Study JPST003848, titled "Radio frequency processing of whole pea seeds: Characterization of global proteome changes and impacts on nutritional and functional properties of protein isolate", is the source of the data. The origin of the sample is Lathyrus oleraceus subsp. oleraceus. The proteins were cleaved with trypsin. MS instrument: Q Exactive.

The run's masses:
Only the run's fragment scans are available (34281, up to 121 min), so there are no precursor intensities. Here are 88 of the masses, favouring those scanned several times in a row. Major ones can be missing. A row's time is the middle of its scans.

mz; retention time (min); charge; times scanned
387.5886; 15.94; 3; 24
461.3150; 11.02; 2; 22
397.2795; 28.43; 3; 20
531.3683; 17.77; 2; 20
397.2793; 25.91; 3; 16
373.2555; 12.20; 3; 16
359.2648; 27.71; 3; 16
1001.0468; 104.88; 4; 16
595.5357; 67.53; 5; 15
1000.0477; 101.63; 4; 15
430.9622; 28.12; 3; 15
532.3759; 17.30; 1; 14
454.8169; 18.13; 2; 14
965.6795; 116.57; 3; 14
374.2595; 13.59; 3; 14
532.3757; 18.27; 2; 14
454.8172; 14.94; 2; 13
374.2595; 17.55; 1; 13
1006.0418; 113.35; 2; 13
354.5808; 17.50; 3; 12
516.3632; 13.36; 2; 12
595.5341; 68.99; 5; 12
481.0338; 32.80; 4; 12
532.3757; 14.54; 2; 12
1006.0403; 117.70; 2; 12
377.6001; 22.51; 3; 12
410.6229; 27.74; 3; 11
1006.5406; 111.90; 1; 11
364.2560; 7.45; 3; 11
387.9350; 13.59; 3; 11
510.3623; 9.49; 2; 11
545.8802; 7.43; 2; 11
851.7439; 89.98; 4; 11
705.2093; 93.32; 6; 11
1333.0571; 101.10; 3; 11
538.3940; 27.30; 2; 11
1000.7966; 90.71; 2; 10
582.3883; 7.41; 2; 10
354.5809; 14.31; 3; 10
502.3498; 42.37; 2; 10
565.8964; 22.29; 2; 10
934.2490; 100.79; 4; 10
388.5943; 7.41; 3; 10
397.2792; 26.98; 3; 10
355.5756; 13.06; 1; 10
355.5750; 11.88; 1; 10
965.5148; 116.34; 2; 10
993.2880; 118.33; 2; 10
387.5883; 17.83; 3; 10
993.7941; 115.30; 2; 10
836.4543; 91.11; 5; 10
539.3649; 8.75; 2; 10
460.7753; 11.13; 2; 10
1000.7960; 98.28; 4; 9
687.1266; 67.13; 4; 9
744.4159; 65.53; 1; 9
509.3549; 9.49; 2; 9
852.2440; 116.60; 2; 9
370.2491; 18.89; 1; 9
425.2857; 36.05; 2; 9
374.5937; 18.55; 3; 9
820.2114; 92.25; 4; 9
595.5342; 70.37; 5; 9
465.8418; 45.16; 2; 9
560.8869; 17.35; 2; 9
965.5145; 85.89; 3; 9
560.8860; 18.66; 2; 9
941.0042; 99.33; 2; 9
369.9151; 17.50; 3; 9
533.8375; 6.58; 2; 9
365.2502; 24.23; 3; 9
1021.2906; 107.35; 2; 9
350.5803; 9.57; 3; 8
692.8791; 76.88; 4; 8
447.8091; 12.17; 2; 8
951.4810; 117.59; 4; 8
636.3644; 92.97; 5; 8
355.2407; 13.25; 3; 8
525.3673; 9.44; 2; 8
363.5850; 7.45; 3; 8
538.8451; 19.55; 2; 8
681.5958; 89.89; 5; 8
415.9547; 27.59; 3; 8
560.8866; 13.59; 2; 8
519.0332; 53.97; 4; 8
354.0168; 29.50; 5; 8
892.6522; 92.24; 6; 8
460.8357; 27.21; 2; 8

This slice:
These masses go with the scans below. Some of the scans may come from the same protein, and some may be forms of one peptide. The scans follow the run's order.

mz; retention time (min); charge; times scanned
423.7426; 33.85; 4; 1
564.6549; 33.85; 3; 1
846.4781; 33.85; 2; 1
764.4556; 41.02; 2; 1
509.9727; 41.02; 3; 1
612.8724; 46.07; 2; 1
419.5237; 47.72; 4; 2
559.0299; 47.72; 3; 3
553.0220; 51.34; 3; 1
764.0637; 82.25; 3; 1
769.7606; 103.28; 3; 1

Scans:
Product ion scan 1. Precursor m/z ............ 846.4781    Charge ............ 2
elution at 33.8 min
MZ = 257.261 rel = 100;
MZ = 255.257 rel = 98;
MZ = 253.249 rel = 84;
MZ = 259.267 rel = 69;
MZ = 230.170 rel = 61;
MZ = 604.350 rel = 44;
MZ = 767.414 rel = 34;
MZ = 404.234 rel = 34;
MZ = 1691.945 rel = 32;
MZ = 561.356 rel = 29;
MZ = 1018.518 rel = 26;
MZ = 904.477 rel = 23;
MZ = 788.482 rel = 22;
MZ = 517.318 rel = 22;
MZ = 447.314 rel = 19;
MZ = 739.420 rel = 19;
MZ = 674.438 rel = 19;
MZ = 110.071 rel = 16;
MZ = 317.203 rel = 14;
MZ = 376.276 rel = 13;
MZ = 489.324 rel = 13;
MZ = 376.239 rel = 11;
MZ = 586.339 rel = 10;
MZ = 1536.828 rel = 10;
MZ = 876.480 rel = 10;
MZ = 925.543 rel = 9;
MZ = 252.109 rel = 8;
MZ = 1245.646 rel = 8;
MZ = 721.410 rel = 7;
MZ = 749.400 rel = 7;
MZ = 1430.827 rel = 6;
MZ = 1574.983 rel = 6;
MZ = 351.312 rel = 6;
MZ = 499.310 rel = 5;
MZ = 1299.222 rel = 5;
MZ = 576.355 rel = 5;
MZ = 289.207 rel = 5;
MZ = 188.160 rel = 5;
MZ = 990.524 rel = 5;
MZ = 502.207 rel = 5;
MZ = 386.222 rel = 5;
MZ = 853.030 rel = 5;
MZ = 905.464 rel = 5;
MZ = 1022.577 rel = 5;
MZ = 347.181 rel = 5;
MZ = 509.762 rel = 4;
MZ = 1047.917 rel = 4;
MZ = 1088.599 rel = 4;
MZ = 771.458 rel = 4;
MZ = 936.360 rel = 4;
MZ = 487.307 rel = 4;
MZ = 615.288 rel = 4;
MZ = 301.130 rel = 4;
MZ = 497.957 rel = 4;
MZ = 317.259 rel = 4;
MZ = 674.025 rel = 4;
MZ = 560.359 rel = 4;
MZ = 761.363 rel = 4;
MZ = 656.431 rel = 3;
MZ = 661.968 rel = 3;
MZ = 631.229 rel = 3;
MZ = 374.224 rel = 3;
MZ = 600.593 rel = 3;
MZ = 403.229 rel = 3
Best match: (+229.16)-SSISYHNINAK(+229.16)
Confidence in the match: 0.99
Peak labels: 230.170 -> whole tag, 604.350 -> b4, 767.414 -> b5, 404.234 -> b2, 1691.945 -> precursor, 561.356 -> y3, 1018.518 -> b7, 904.477 -> b6, 788.482 -> y5, 517.318 -> b3, 447.314 -> y2, 739.420 -> a5, 674.438 -> y4, 110.071 -> immonium H, 317.203 -> b1, 376.276 -> y1, 489.324 -> a3, 376.239 -> a2, 586.339 -> b4-H2O, 876.480 -> a6, 925.543 -> y6, 1245.646 -> b9, 749.400 -> b5-H2O, 499.310 -> b3-H2O, 576.355 -> a4, 289.207 -> a1, 990.524 -> a7, 502.207 -> int. SYHN, 386.222 -> b2-H2O, 509.762 -> b7++, 1088.599 -> y7, 771.458 -> y5-NH3, 656.431 -> y4-H2O

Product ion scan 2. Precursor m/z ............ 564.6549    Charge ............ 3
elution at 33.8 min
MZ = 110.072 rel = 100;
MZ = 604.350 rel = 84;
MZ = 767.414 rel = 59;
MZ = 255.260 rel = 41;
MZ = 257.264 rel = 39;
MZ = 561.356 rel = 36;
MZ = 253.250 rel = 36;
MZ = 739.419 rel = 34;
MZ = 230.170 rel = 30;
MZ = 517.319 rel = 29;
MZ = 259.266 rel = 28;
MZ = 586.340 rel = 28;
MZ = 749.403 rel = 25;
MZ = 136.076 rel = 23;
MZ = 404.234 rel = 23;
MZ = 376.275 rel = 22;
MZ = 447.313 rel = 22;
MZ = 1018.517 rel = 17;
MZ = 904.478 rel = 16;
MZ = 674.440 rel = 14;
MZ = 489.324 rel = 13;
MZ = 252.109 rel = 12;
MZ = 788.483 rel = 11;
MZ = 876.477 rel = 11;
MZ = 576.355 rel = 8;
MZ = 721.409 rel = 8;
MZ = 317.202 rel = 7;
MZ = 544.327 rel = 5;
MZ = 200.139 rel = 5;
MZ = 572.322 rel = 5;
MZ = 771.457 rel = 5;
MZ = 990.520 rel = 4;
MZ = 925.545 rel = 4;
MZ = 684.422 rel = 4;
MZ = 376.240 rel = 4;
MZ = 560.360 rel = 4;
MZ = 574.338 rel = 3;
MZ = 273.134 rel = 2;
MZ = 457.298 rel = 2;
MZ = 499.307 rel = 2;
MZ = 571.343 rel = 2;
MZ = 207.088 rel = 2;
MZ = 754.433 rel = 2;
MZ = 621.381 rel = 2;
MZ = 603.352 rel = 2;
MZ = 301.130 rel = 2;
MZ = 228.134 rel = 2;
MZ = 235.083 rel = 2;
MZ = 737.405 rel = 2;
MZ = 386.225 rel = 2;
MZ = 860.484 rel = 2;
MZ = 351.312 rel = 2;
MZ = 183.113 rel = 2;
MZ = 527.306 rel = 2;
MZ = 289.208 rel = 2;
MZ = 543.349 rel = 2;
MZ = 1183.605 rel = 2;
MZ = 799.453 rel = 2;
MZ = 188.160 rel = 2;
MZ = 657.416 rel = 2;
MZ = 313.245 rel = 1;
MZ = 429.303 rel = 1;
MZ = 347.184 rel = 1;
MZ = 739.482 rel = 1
The same neutral mass as scan 1, in a different charge state and at about the same time. Shared peaks include that scan's b6, b7, y1, y2, y3, y4, y5 and y6.
Best match: (+229.16)-SSISYHNINAK(+229.16)
Confidence in the match: 0.99
Peak labels: 110.072 -> immonium H, 604.350 -> b4, 767.414 -> b5, 561.356 -> y3, 739.419 -> a5, 230.170 -> whole tag, 517.319 -> b3, 586.340 -> b4-H2O, 749.403 -> b5-H2O, 136.076 -> immonium Y, 404.234 -> b2, 376.275 -> y1, 447.313 -> y2, 1018.517 -> b7, 904.478 -> b6, 674.440 -> y4, 489.324 -> a3, 252.109 -> int. HN, 788.483 -> y5, 876.477 -> a6, 576.355 -> a4, 317.202 -> b1, 544.327 -> y3-NH3, 200.139 -> int. NI-CO, 771.457 -> y5-NH3, 990.520 -> a7, 925.545 -> y6, 376.240 -> a2, 273.134 -> int. YH-CO, 499.307 -> b3-H2O, 301.130 -> int. YH, 228.134 -> int. NI, 386.225 -> b2-H2O, 289.208 -> a1, 543.349 -> y3-H2O, 657.416 -> y4-NH3, 429.303 -> y2-H2O

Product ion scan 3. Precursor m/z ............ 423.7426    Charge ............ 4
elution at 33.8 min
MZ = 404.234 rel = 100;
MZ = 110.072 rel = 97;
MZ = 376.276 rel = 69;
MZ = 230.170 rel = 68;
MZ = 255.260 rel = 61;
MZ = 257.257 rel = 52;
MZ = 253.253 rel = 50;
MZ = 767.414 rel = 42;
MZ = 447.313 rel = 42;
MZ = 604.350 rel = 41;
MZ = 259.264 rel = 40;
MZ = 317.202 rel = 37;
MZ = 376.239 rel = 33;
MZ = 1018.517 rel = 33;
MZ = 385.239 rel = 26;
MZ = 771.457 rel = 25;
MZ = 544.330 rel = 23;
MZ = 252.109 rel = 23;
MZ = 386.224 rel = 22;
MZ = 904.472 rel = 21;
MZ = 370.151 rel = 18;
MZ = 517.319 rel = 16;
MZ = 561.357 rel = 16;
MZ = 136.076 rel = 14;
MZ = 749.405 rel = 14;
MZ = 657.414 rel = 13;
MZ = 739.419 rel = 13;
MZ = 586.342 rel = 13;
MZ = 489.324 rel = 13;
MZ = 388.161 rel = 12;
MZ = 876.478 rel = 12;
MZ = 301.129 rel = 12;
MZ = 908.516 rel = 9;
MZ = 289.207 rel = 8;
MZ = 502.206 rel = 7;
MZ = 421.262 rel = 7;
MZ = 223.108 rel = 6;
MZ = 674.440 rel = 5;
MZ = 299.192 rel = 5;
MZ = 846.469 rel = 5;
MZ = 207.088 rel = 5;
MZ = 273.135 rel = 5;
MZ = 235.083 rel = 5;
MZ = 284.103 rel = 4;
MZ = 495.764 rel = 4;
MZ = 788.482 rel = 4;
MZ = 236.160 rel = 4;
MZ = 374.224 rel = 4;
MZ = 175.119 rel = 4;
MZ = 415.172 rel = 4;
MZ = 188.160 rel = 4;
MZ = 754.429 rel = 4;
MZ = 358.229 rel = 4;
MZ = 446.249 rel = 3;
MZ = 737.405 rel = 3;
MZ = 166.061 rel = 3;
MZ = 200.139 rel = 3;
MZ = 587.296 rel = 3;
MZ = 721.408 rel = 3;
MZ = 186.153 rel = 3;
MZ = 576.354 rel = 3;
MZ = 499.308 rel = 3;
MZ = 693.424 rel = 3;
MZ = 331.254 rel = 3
The same neutral mass as scan 1, at another charge and at about the same time. Shared peaks include scan 1's b5, b6, b7, y1, y2, y3, y4 and y5.
Best match: (+229.16)-SSISYHNINAK(+229.16)
Confidence in the match: 0.99
Peak labels: 404.234 -> b2, 110.072 -> immonium H, 376.276 -> y1, 230.170 -> whole tag, 767.414 -> b5, 447.313 -> y2, 604.350 -> b4, 317.202 -> b1, 376.239 -> a2, 1018.517 -> b7, 771.457 -> y5-NH3, 544.330 -> y3-NH3, 252.109 -> int. HN, 386.224 -> b2-H2O, 904.472 -> b6, 370.151 -> int. SYH-H2O, 517.319 -> b3, 561.357 -> y3, 136.076 -> immonium Y, 749.405 -> b5-H2O, 657.414 -> y4-NH3, 739.419 -> a5, 586.342 -> b4-H2O, 489.324 -> a3, 388.161 -> int. SYH, 876.478 -> a6, 301.129 -> int. YH, 908.516 -> y6-NH3, 289.207 -> a1, 502.206 -> int. SYHN, 674.440 -> y4, 273.135 -> int. YH-CO, 788.482 -> y5, 415.172 -> int. YHN, 576.354 -> a4, 499.308 -> b3-H2O

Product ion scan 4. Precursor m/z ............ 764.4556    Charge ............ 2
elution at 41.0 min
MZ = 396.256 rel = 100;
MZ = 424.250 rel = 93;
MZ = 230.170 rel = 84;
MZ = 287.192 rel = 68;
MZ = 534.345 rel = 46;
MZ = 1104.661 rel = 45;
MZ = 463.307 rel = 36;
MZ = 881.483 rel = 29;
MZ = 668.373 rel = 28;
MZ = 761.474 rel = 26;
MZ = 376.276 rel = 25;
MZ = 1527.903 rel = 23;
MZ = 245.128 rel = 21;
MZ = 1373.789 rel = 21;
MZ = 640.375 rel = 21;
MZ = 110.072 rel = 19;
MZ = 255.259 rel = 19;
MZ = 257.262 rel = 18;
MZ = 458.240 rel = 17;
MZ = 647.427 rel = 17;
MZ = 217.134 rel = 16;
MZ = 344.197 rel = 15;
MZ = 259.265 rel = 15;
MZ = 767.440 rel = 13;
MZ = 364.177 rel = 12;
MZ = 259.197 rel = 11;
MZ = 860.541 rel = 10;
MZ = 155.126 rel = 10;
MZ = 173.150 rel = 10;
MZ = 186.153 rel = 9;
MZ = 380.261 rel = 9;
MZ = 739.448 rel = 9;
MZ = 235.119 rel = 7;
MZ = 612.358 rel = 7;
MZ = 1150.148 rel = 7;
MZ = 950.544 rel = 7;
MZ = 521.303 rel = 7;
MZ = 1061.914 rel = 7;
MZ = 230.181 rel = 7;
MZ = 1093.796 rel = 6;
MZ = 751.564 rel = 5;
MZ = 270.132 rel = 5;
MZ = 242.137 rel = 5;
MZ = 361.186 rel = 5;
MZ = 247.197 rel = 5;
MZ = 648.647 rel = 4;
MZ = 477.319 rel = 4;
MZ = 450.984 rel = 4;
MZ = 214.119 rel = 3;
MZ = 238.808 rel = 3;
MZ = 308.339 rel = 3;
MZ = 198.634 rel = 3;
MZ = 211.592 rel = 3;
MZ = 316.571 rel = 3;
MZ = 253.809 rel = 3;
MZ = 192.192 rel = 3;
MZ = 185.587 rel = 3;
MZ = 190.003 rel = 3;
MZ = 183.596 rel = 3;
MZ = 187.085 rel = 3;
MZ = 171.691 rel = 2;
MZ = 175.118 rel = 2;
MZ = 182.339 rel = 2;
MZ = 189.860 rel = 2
Best match: (+229.16)-GHPFVNIASK(+229.16)
Confidence in the match: 0.99
Peak labels: 396.256 -> a2, 424.250 -> b2, 230.170 -> whole tag, 287.192 -> b1, 534.345 -> y3, 1104.661 -> y8, 463.307 -> y2, 881.483 -> b6, 668.373 -> b4, 761.474 -> y5, 376.276 -> y1, 1527.903 -> precursor, 245.128 -> int. PF, 640.375 -> a4, 110.072 -> immonium H, 458.240 -> int. PFVN, 647.427 -> y4, 217.134 -> int. PF-CO, 344.197 -> int. PFV, 767.440 -> b5, 259.197 -> a1, 860.541 -> y6, 739.448 -> a5, 235.119 -> int. HP, 612.358 -> y9-H2O++, 521.303 -> b3, 361.186 -> int. FVN, 214.119 -> int. VN

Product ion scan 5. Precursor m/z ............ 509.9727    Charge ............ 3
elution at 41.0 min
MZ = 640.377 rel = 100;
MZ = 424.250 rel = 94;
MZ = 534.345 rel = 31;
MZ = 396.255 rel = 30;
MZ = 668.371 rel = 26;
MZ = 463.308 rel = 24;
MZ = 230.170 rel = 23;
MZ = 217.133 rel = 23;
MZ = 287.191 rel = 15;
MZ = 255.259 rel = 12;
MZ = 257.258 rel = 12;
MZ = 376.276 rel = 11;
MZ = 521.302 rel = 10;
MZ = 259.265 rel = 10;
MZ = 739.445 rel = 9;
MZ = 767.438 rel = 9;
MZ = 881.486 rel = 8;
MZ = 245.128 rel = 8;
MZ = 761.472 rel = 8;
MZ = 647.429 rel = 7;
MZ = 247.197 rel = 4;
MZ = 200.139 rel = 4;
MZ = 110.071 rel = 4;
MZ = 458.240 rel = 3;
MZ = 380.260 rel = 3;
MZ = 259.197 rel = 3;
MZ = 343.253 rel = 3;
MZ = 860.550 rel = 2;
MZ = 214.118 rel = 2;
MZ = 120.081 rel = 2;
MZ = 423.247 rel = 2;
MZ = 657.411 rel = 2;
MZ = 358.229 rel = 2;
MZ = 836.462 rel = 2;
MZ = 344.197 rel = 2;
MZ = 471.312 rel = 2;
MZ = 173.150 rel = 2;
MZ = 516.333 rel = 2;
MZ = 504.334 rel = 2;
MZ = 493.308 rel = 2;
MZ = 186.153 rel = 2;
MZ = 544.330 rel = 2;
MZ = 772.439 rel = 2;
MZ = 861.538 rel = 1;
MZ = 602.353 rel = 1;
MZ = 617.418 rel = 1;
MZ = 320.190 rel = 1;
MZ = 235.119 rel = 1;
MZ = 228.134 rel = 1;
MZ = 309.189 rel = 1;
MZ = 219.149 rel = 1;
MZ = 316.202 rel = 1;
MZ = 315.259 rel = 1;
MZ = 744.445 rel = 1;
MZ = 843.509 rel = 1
Same neutral mass as scan 4, in a different charge state and at about the same time. The peaks in common include that scan's b4, b5, b6, y1, y2, y3, y4 and y5.
Best match: (+229.16)-GHPFVNIASK(+229.16)
Confidence in the match: 0.99
Peak labels: 640.377 -> a4, 424.250 -> b2, 534.345 -> y3, 396.255 -> a2, 668.371 -> b4, 463.308 -> y2, 230.170 -> whole tag, 217.133 -> int. PF-CO, 287.191 -> b1, 376.276 -> y1, 521.302 -> b3, 739.445 -> a5, 767.438 -> b5, 881.486 -> b6, 245.128 -> int. PF, 761.472 -> y5, 647.429 -> y4, 200.139 -> int. NI-CO, 110.071 -> immonium H, 458.240 -> int. PFVN, 259.197 -> a1, 214.118 -> int. VN, 120.081 -> immonium F, 344.197 -> int. PFV, 516.333 -> y3-H2O, 493.308 -> a3, 235.119 -> int. HP, 228.134 -> int. NI, 744.445 -> y5-NH3, 843.509 -> y6-NH3

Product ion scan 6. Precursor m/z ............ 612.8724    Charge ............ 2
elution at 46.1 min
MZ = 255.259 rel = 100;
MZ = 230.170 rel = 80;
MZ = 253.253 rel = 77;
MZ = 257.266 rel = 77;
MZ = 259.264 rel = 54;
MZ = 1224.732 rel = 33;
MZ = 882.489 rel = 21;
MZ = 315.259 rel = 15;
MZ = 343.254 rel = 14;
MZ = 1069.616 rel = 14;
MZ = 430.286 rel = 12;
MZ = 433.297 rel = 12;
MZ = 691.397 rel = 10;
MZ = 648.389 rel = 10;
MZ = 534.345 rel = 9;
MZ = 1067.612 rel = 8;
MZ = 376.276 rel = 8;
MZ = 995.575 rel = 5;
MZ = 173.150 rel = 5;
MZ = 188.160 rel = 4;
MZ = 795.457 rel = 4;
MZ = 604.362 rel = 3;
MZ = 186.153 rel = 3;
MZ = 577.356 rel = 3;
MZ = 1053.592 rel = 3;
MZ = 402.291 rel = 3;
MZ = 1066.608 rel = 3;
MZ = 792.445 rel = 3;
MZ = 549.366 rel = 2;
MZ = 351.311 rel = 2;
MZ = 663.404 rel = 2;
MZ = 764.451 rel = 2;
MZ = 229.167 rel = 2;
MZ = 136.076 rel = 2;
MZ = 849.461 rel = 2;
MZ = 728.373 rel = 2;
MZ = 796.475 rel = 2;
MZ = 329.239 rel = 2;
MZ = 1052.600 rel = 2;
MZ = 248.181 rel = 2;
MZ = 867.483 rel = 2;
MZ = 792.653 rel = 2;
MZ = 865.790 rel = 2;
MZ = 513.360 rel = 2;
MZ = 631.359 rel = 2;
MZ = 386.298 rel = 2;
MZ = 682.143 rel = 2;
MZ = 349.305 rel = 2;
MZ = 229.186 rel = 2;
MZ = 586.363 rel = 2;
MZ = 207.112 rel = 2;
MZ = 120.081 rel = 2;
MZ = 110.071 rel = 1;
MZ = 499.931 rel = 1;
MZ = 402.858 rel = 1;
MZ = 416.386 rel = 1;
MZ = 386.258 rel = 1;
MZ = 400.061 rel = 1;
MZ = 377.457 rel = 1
Best match: (+229.16)-ISFNTGK(+229.16)
Confidence in the match: 0.99
Peak labels: 230.170 -> whole tag, 1224.732 -> precursor, 882.489 -> y6, 315.259 -> a1, 343.254 -> b1, 430.286 -> b2, 433.297 -> y2, 691.397 -> b4, 648.389 -> y4, 534.345 -> y3, 376.276 -> y1, 795.457 -> y5, 604.362 -> precursor-NH3++, 577.356 -> b3, 402.291 -> a2, 792.445 -> b5, 549.366 -> a3, 663.404 -> a4, 764.451 -> a5, 849.461 -> b6, 631.359 -> y4-NH3, 120.081 -> immonium F

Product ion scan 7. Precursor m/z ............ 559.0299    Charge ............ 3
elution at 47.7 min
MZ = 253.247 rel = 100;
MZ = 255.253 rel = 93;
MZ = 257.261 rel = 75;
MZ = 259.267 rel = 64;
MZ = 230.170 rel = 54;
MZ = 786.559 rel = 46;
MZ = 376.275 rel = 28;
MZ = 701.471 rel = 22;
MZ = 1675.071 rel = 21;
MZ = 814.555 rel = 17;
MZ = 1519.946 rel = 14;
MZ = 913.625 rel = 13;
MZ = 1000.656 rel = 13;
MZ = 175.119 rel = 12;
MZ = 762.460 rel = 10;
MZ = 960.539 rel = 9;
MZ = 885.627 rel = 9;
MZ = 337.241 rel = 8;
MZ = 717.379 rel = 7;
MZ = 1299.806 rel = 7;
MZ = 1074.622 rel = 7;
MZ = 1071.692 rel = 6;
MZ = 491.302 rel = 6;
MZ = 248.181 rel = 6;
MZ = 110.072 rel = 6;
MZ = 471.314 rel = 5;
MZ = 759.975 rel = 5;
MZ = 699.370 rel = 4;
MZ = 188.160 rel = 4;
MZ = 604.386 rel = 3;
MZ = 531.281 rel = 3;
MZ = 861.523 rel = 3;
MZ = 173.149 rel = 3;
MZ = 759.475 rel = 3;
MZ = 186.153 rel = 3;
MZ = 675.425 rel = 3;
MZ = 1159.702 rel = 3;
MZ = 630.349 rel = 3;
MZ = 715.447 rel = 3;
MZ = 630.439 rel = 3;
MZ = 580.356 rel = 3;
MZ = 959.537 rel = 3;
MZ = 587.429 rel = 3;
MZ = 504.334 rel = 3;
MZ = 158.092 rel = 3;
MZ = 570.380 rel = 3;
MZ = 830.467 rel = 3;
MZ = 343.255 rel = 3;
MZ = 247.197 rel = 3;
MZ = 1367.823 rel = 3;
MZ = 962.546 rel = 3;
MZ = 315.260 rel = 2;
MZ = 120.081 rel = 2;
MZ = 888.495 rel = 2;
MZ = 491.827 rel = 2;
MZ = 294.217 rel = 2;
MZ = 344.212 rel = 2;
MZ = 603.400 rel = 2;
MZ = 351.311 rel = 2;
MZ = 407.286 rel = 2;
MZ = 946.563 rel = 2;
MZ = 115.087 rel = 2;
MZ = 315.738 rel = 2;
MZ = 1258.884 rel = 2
Best match: (+229.16)-K(+229.16)NIVSALDK(+229.16)
Confidence in the match: 0.99
Peak labels: 230.170 -> whole tag, 786.559 -> a3, 376.275 -> y1, 701.471 -> b2, 1675.071 -> precursor, 814.555 -> b3, 913.625 -> b4, 1000.656 -> b5, 762.460 -> y5, 885.627 -> a4, 1299.806 -> b8, 1071.692 -> b6, 491.302 -> y2, 604.386 -> y3, 861.523 -> y6, 675.425 -> y4, 587.429 -> b1, 491.827 -> b5-H2O++, 294.217 -> b1++

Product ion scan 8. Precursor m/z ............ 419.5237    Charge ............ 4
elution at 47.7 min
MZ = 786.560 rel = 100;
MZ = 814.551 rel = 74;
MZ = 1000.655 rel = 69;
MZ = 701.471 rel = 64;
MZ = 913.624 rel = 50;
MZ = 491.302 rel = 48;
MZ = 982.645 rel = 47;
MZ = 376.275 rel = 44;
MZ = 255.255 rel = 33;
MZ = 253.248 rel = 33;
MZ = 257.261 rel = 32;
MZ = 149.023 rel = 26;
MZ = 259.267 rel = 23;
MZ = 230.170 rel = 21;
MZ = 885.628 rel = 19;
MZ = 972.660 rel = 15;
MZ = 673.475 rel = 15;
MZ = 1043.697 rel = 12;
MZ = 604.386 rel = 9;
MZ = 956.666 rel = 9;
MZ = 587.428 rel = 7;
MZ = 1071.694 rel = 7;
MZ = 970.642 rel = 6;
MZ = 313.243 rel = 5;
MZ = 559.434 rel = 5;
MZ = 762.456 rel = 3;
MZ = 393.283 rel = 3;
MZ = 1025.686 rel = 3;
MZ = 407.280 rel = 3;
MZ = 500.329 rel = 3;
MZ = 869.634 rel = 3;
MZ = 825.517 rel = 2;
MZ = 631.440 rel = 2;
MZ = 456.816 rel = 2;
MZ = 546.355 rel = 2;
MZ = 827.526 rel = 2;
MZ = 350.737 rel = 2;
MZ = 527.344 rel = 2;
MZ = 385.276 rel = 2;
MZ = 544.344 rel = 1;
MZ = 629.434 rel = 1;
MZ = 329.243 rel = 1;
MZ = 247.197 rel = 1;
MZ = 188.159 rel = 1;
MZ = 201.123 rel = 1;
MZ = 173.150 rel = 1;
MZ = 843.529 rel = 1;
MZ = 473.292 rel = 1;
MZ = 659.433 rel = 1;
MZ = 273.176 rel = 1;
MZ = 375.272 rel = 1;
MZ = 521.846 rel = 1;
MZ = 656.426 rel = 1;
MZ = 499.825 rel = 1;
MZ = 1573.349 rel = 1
Same neutral mass as scan 7, in a different charge state and at about the same time. Shared peaks include scan 7's b3, b4, b5, b6, y1, y2, y3 and y5.
Best match: (+229.16)-K(+229.16)NIVSALDK(+229.16)
Confidence in the match: 0.99
Peak labels: 786.560 -> a3, 814.551 -> b3, 1000.655 -> b5, 701.471 -> b2, 913.624 -> b4, 491.302 -> y2, 982.645 -> b5-H2O, 376.275 -> y1, 230.170 -> whole tag, 885.628 -> a4, 972.660 -> a5, 673.475 -> a2, 1043.697 -> a6, 604.386 -> y3, 587.428 -> b1, 1071.694 -> b6, 559.434 -> a1, 762.456 -> y5, 527.344 -> b6-H2O++, 473.292 -> y2-H2O

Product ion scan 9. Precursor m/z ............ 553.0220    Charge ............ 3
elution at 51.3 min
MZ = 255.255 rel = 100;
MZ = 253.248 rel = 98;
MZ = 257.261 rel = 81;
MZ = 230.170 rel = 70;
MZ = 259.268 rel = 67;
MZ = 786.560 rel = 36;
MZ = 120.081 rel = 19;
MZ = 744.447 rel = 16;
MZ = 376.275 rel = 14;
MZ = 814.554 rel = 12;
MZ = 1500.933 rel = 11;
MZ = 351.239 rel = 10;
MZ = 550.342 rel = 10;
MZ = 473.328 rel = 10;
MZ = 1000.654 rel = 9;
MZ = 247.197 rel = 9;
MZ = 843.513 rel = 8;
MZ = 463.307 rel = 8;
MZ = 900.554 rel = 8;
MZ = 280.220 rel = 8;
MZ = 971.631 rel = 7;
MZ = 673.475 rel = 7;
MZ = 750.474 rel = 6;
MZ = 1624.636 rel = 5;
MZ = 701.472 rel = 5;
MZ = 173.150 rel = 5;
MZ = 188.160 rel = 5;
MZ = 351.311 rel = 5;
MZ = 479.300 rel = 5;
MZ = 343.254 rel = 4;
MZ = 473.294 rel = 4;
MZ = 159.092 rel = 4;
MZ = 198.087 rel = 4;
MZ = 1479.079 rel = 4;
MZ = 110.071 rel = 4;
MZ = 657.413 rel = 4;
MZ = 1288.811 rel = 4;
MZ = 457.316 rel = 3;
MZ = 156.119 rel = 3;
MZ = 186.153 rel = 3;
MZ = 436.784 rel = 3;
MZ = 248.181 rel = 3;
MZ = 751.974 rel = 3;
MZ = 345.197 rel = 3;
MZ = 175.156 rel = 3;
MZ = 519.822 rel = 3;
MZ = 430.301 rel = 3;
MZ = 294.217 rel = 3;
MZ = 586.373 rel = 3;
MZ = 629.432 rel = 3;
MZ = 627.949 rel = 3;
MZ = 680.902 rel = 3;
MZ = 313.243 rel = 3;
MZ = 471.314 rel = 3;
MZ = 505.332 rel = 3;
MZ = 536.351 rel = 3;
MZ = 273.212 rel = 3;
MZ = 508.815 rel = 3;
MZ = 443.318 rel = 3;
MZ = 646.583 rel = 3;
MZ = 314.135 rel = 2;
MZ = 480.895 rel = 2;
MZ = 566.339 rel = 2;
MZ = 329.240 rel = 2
Compared with scan 8, the neutral mass is about 18.02 Da lighter. The peaks in common include scan 8's b2, b3, b5 and y1. Moved by the same mass: that scan's y3 to 586.373, y5 to 744.447.
Best match: (+229.16)-K(+229.16)NIVSALD(-18.01)K(+229.16)
Confidence in the match: 0.90
Peak labels: 230.170 -> whole tag, 786.560 -> a3, 744.447 -> y5, 376.275 -> y1, 814.554 -> b3, 351.239 -> b2++, 1000.654 -> b5, 843.513 -> y6, 673.475 -> a2, 701.472 -> b2, 473.294 -> y2, 657.413 -> y4, 457.316 -> b4++, 294.217 -> b1++, 586.373 -> y3, 536.351 -> b6++

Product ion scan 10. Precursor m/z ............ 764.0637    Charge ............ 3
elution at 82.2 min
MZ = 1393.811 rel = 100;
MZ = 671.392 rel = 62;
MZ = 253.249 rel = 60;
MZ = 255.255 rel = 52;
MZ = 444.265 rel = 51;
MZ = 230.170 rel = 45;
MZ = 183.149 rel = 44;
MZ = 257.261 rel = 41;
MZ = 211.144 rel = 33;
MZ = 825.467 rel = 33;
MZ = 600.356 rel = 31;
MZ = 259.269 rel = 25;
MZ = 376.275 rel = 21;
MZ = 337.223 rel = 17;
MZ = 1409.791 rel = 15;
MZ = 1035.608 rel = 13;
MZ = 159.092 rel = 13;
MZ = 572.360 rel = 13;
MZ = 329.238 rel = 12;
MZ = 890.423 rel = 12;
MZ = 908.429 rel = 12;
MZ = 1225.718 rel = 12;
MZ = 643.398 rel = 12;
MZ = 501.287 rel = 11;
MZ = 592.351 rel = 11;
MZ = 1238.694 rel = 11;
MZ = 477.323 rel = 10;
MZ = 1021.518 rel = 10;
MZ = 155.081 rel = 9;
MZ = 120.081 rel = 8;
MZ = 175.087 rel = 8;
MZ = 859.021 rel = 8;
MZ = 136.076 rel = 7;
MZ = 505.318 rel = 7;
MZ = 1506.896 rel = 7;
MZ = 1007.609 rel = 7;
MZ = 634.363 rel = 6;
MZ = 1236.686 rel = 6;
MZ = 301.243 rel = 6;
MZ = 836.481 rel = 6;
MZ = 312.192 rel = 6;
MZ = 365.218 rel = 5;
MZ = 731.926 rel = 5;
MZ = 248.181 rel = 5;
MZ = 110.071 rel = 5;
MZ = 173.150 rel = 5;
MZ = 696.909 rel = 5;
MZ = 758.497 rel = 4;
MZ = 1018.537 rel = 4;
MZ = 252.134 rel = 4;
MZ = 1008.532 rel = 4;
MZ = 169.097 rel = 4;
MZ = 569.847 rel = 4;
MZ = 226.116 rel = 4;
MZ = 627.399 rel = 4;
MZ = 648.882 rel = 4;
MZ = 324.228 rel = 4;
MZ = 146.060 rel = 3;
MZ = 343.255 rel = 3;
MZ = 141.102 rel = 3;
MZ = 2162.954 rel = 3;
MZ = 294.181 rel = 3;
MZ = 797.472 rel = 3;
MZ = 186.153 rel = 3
Best match: [+229.1629]-SAM[+15.9949]QSTGILC[+45.9877]AVMLDTK[+229.1629] isolated at M+1
Confidence in the match: 0.50
Peak labels: 230.170 -> whole tag, 376.275 -> y1, 890.423 -> b7-H2O, 908.429 -> b7, 592.351 -> y3, 477.323 -> y2, 1021.518 -> b8, 836.481 -> y5

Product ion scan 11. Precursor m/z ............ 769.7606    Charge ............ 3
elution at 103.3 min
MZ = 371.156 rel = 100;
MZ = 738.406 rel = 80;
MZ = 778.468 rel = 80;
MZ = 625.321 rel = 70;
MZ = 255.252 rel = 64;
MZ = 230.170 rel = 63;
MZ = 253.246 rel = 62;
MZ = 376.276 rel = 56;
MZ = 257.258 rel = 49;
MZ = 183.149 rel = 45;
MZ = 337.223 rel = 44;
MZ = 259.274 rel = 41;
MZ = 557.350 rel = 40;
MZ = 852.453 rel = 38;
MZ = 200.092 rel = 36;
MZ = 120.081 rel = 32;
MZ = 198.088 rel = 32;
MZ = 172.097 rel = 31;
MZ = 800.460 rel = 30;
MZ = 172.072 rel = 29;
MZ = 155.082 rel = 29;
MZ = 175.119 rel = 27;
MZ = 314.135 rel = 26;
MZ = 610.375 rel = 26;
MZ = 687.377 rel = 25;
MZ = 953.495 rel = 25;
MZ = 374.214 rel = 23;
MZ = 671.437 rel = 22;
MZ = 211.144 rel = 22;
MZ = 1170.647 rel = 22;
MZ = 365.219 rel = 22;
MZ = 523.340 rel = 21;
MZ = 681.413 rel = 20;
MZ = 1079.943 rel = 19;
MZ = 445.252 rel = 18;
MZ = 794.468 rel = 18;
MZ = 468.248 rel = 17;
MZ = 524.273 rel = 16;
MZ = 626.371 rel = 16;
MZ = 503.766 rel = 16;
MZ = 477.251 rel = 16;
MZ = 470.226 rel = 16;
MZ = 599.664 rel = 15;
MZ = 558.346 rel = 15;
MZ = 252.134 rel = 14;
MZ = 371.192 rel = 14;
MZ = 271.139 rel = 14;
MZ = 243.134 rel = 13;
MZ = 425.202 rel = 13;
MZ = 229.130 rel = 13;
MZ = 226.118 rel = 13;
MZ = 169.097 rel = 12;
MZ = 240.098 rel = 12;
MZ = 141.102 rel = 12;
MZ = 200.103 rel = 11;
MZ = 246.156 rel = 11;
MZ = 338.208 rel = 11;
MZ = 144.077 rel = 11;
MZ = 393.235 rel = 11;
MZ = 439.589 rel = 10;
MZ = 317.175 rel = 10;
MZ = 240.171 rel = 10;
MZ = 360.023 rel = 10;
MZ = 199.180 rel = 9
Best match: (+229.16)-YMTINTAIEQLLEIAQAR
Confidence in the match: 0.99
Peak labels: 738.406 -> b4, 625.321 -> b3, 230.170 -> whole tag, 852.453 -> b5, 800.460 -> y7, 175.119 -> y1, 687.377 -> y6, 953.495 -> b6, 374.214 -> y3, 1170.647 -> y10, 445.252 -> y4, 524.273 -> b2, 371.192 -> int. IEQ, 271.139 -> int. AQA, 229.130 -> y2-NH3, 246.156 -> y2, 393.235 -> b1

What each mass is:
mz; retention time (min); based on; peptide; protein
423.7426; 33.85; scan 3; (+229.16)-SSISYHNINAK(+229.16); p54
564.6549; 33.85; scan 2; (+229.16)-SSISYHNINAK(+229.16); p54
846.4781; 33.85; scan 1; (+229.16)-SSISYHNINAK(+229.16); p54
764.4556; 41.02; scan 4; (+229.16)-GHPFVNIASK(+229.16); p54
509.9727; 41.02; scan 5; (+229.16)-GHPFVNIASK(+229.16); p54
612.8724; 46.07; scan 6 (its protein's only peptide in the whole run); (+229.16)-ISFNTGK(+229.16); Hydroxyisourate hydrolase (A0A9D5AV60) (rests on one peptide)
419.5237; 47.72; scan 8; (+229.16)-K(+229.16)NIVSALDK(+229.16); p54
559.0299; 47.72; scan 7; (+229.16)-K(+229.16)NIVSALDK(+229.16); p54
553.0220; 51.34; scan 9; (+229.16)-K(+229.16)NIVSALD(-18.01)K(+229.16); p54
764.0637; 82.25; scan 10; [+229.1629]-SAM[+15.9949]QSTGILC[+45.9877]AVMLDTK[+229.1629] isolated at M+1 (uncertain); Pyruvate kinase (A0A9D4YNY4), if the peptide is right
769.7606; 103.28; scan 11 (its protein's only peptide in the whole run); (+229.16)-YMTINTAIEQLLEIAQAR; diphthine methyl ester synthase (A0A9D4WJL2) (rests on one peptide)

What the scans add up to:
- Scans 1, 2, 3, 4, 5, 7, 8 and 9: 3 peptides of p54 protein (p54, O49927). These scans cover residues 377-387, 399-408 and 433-441 of its 483 residues.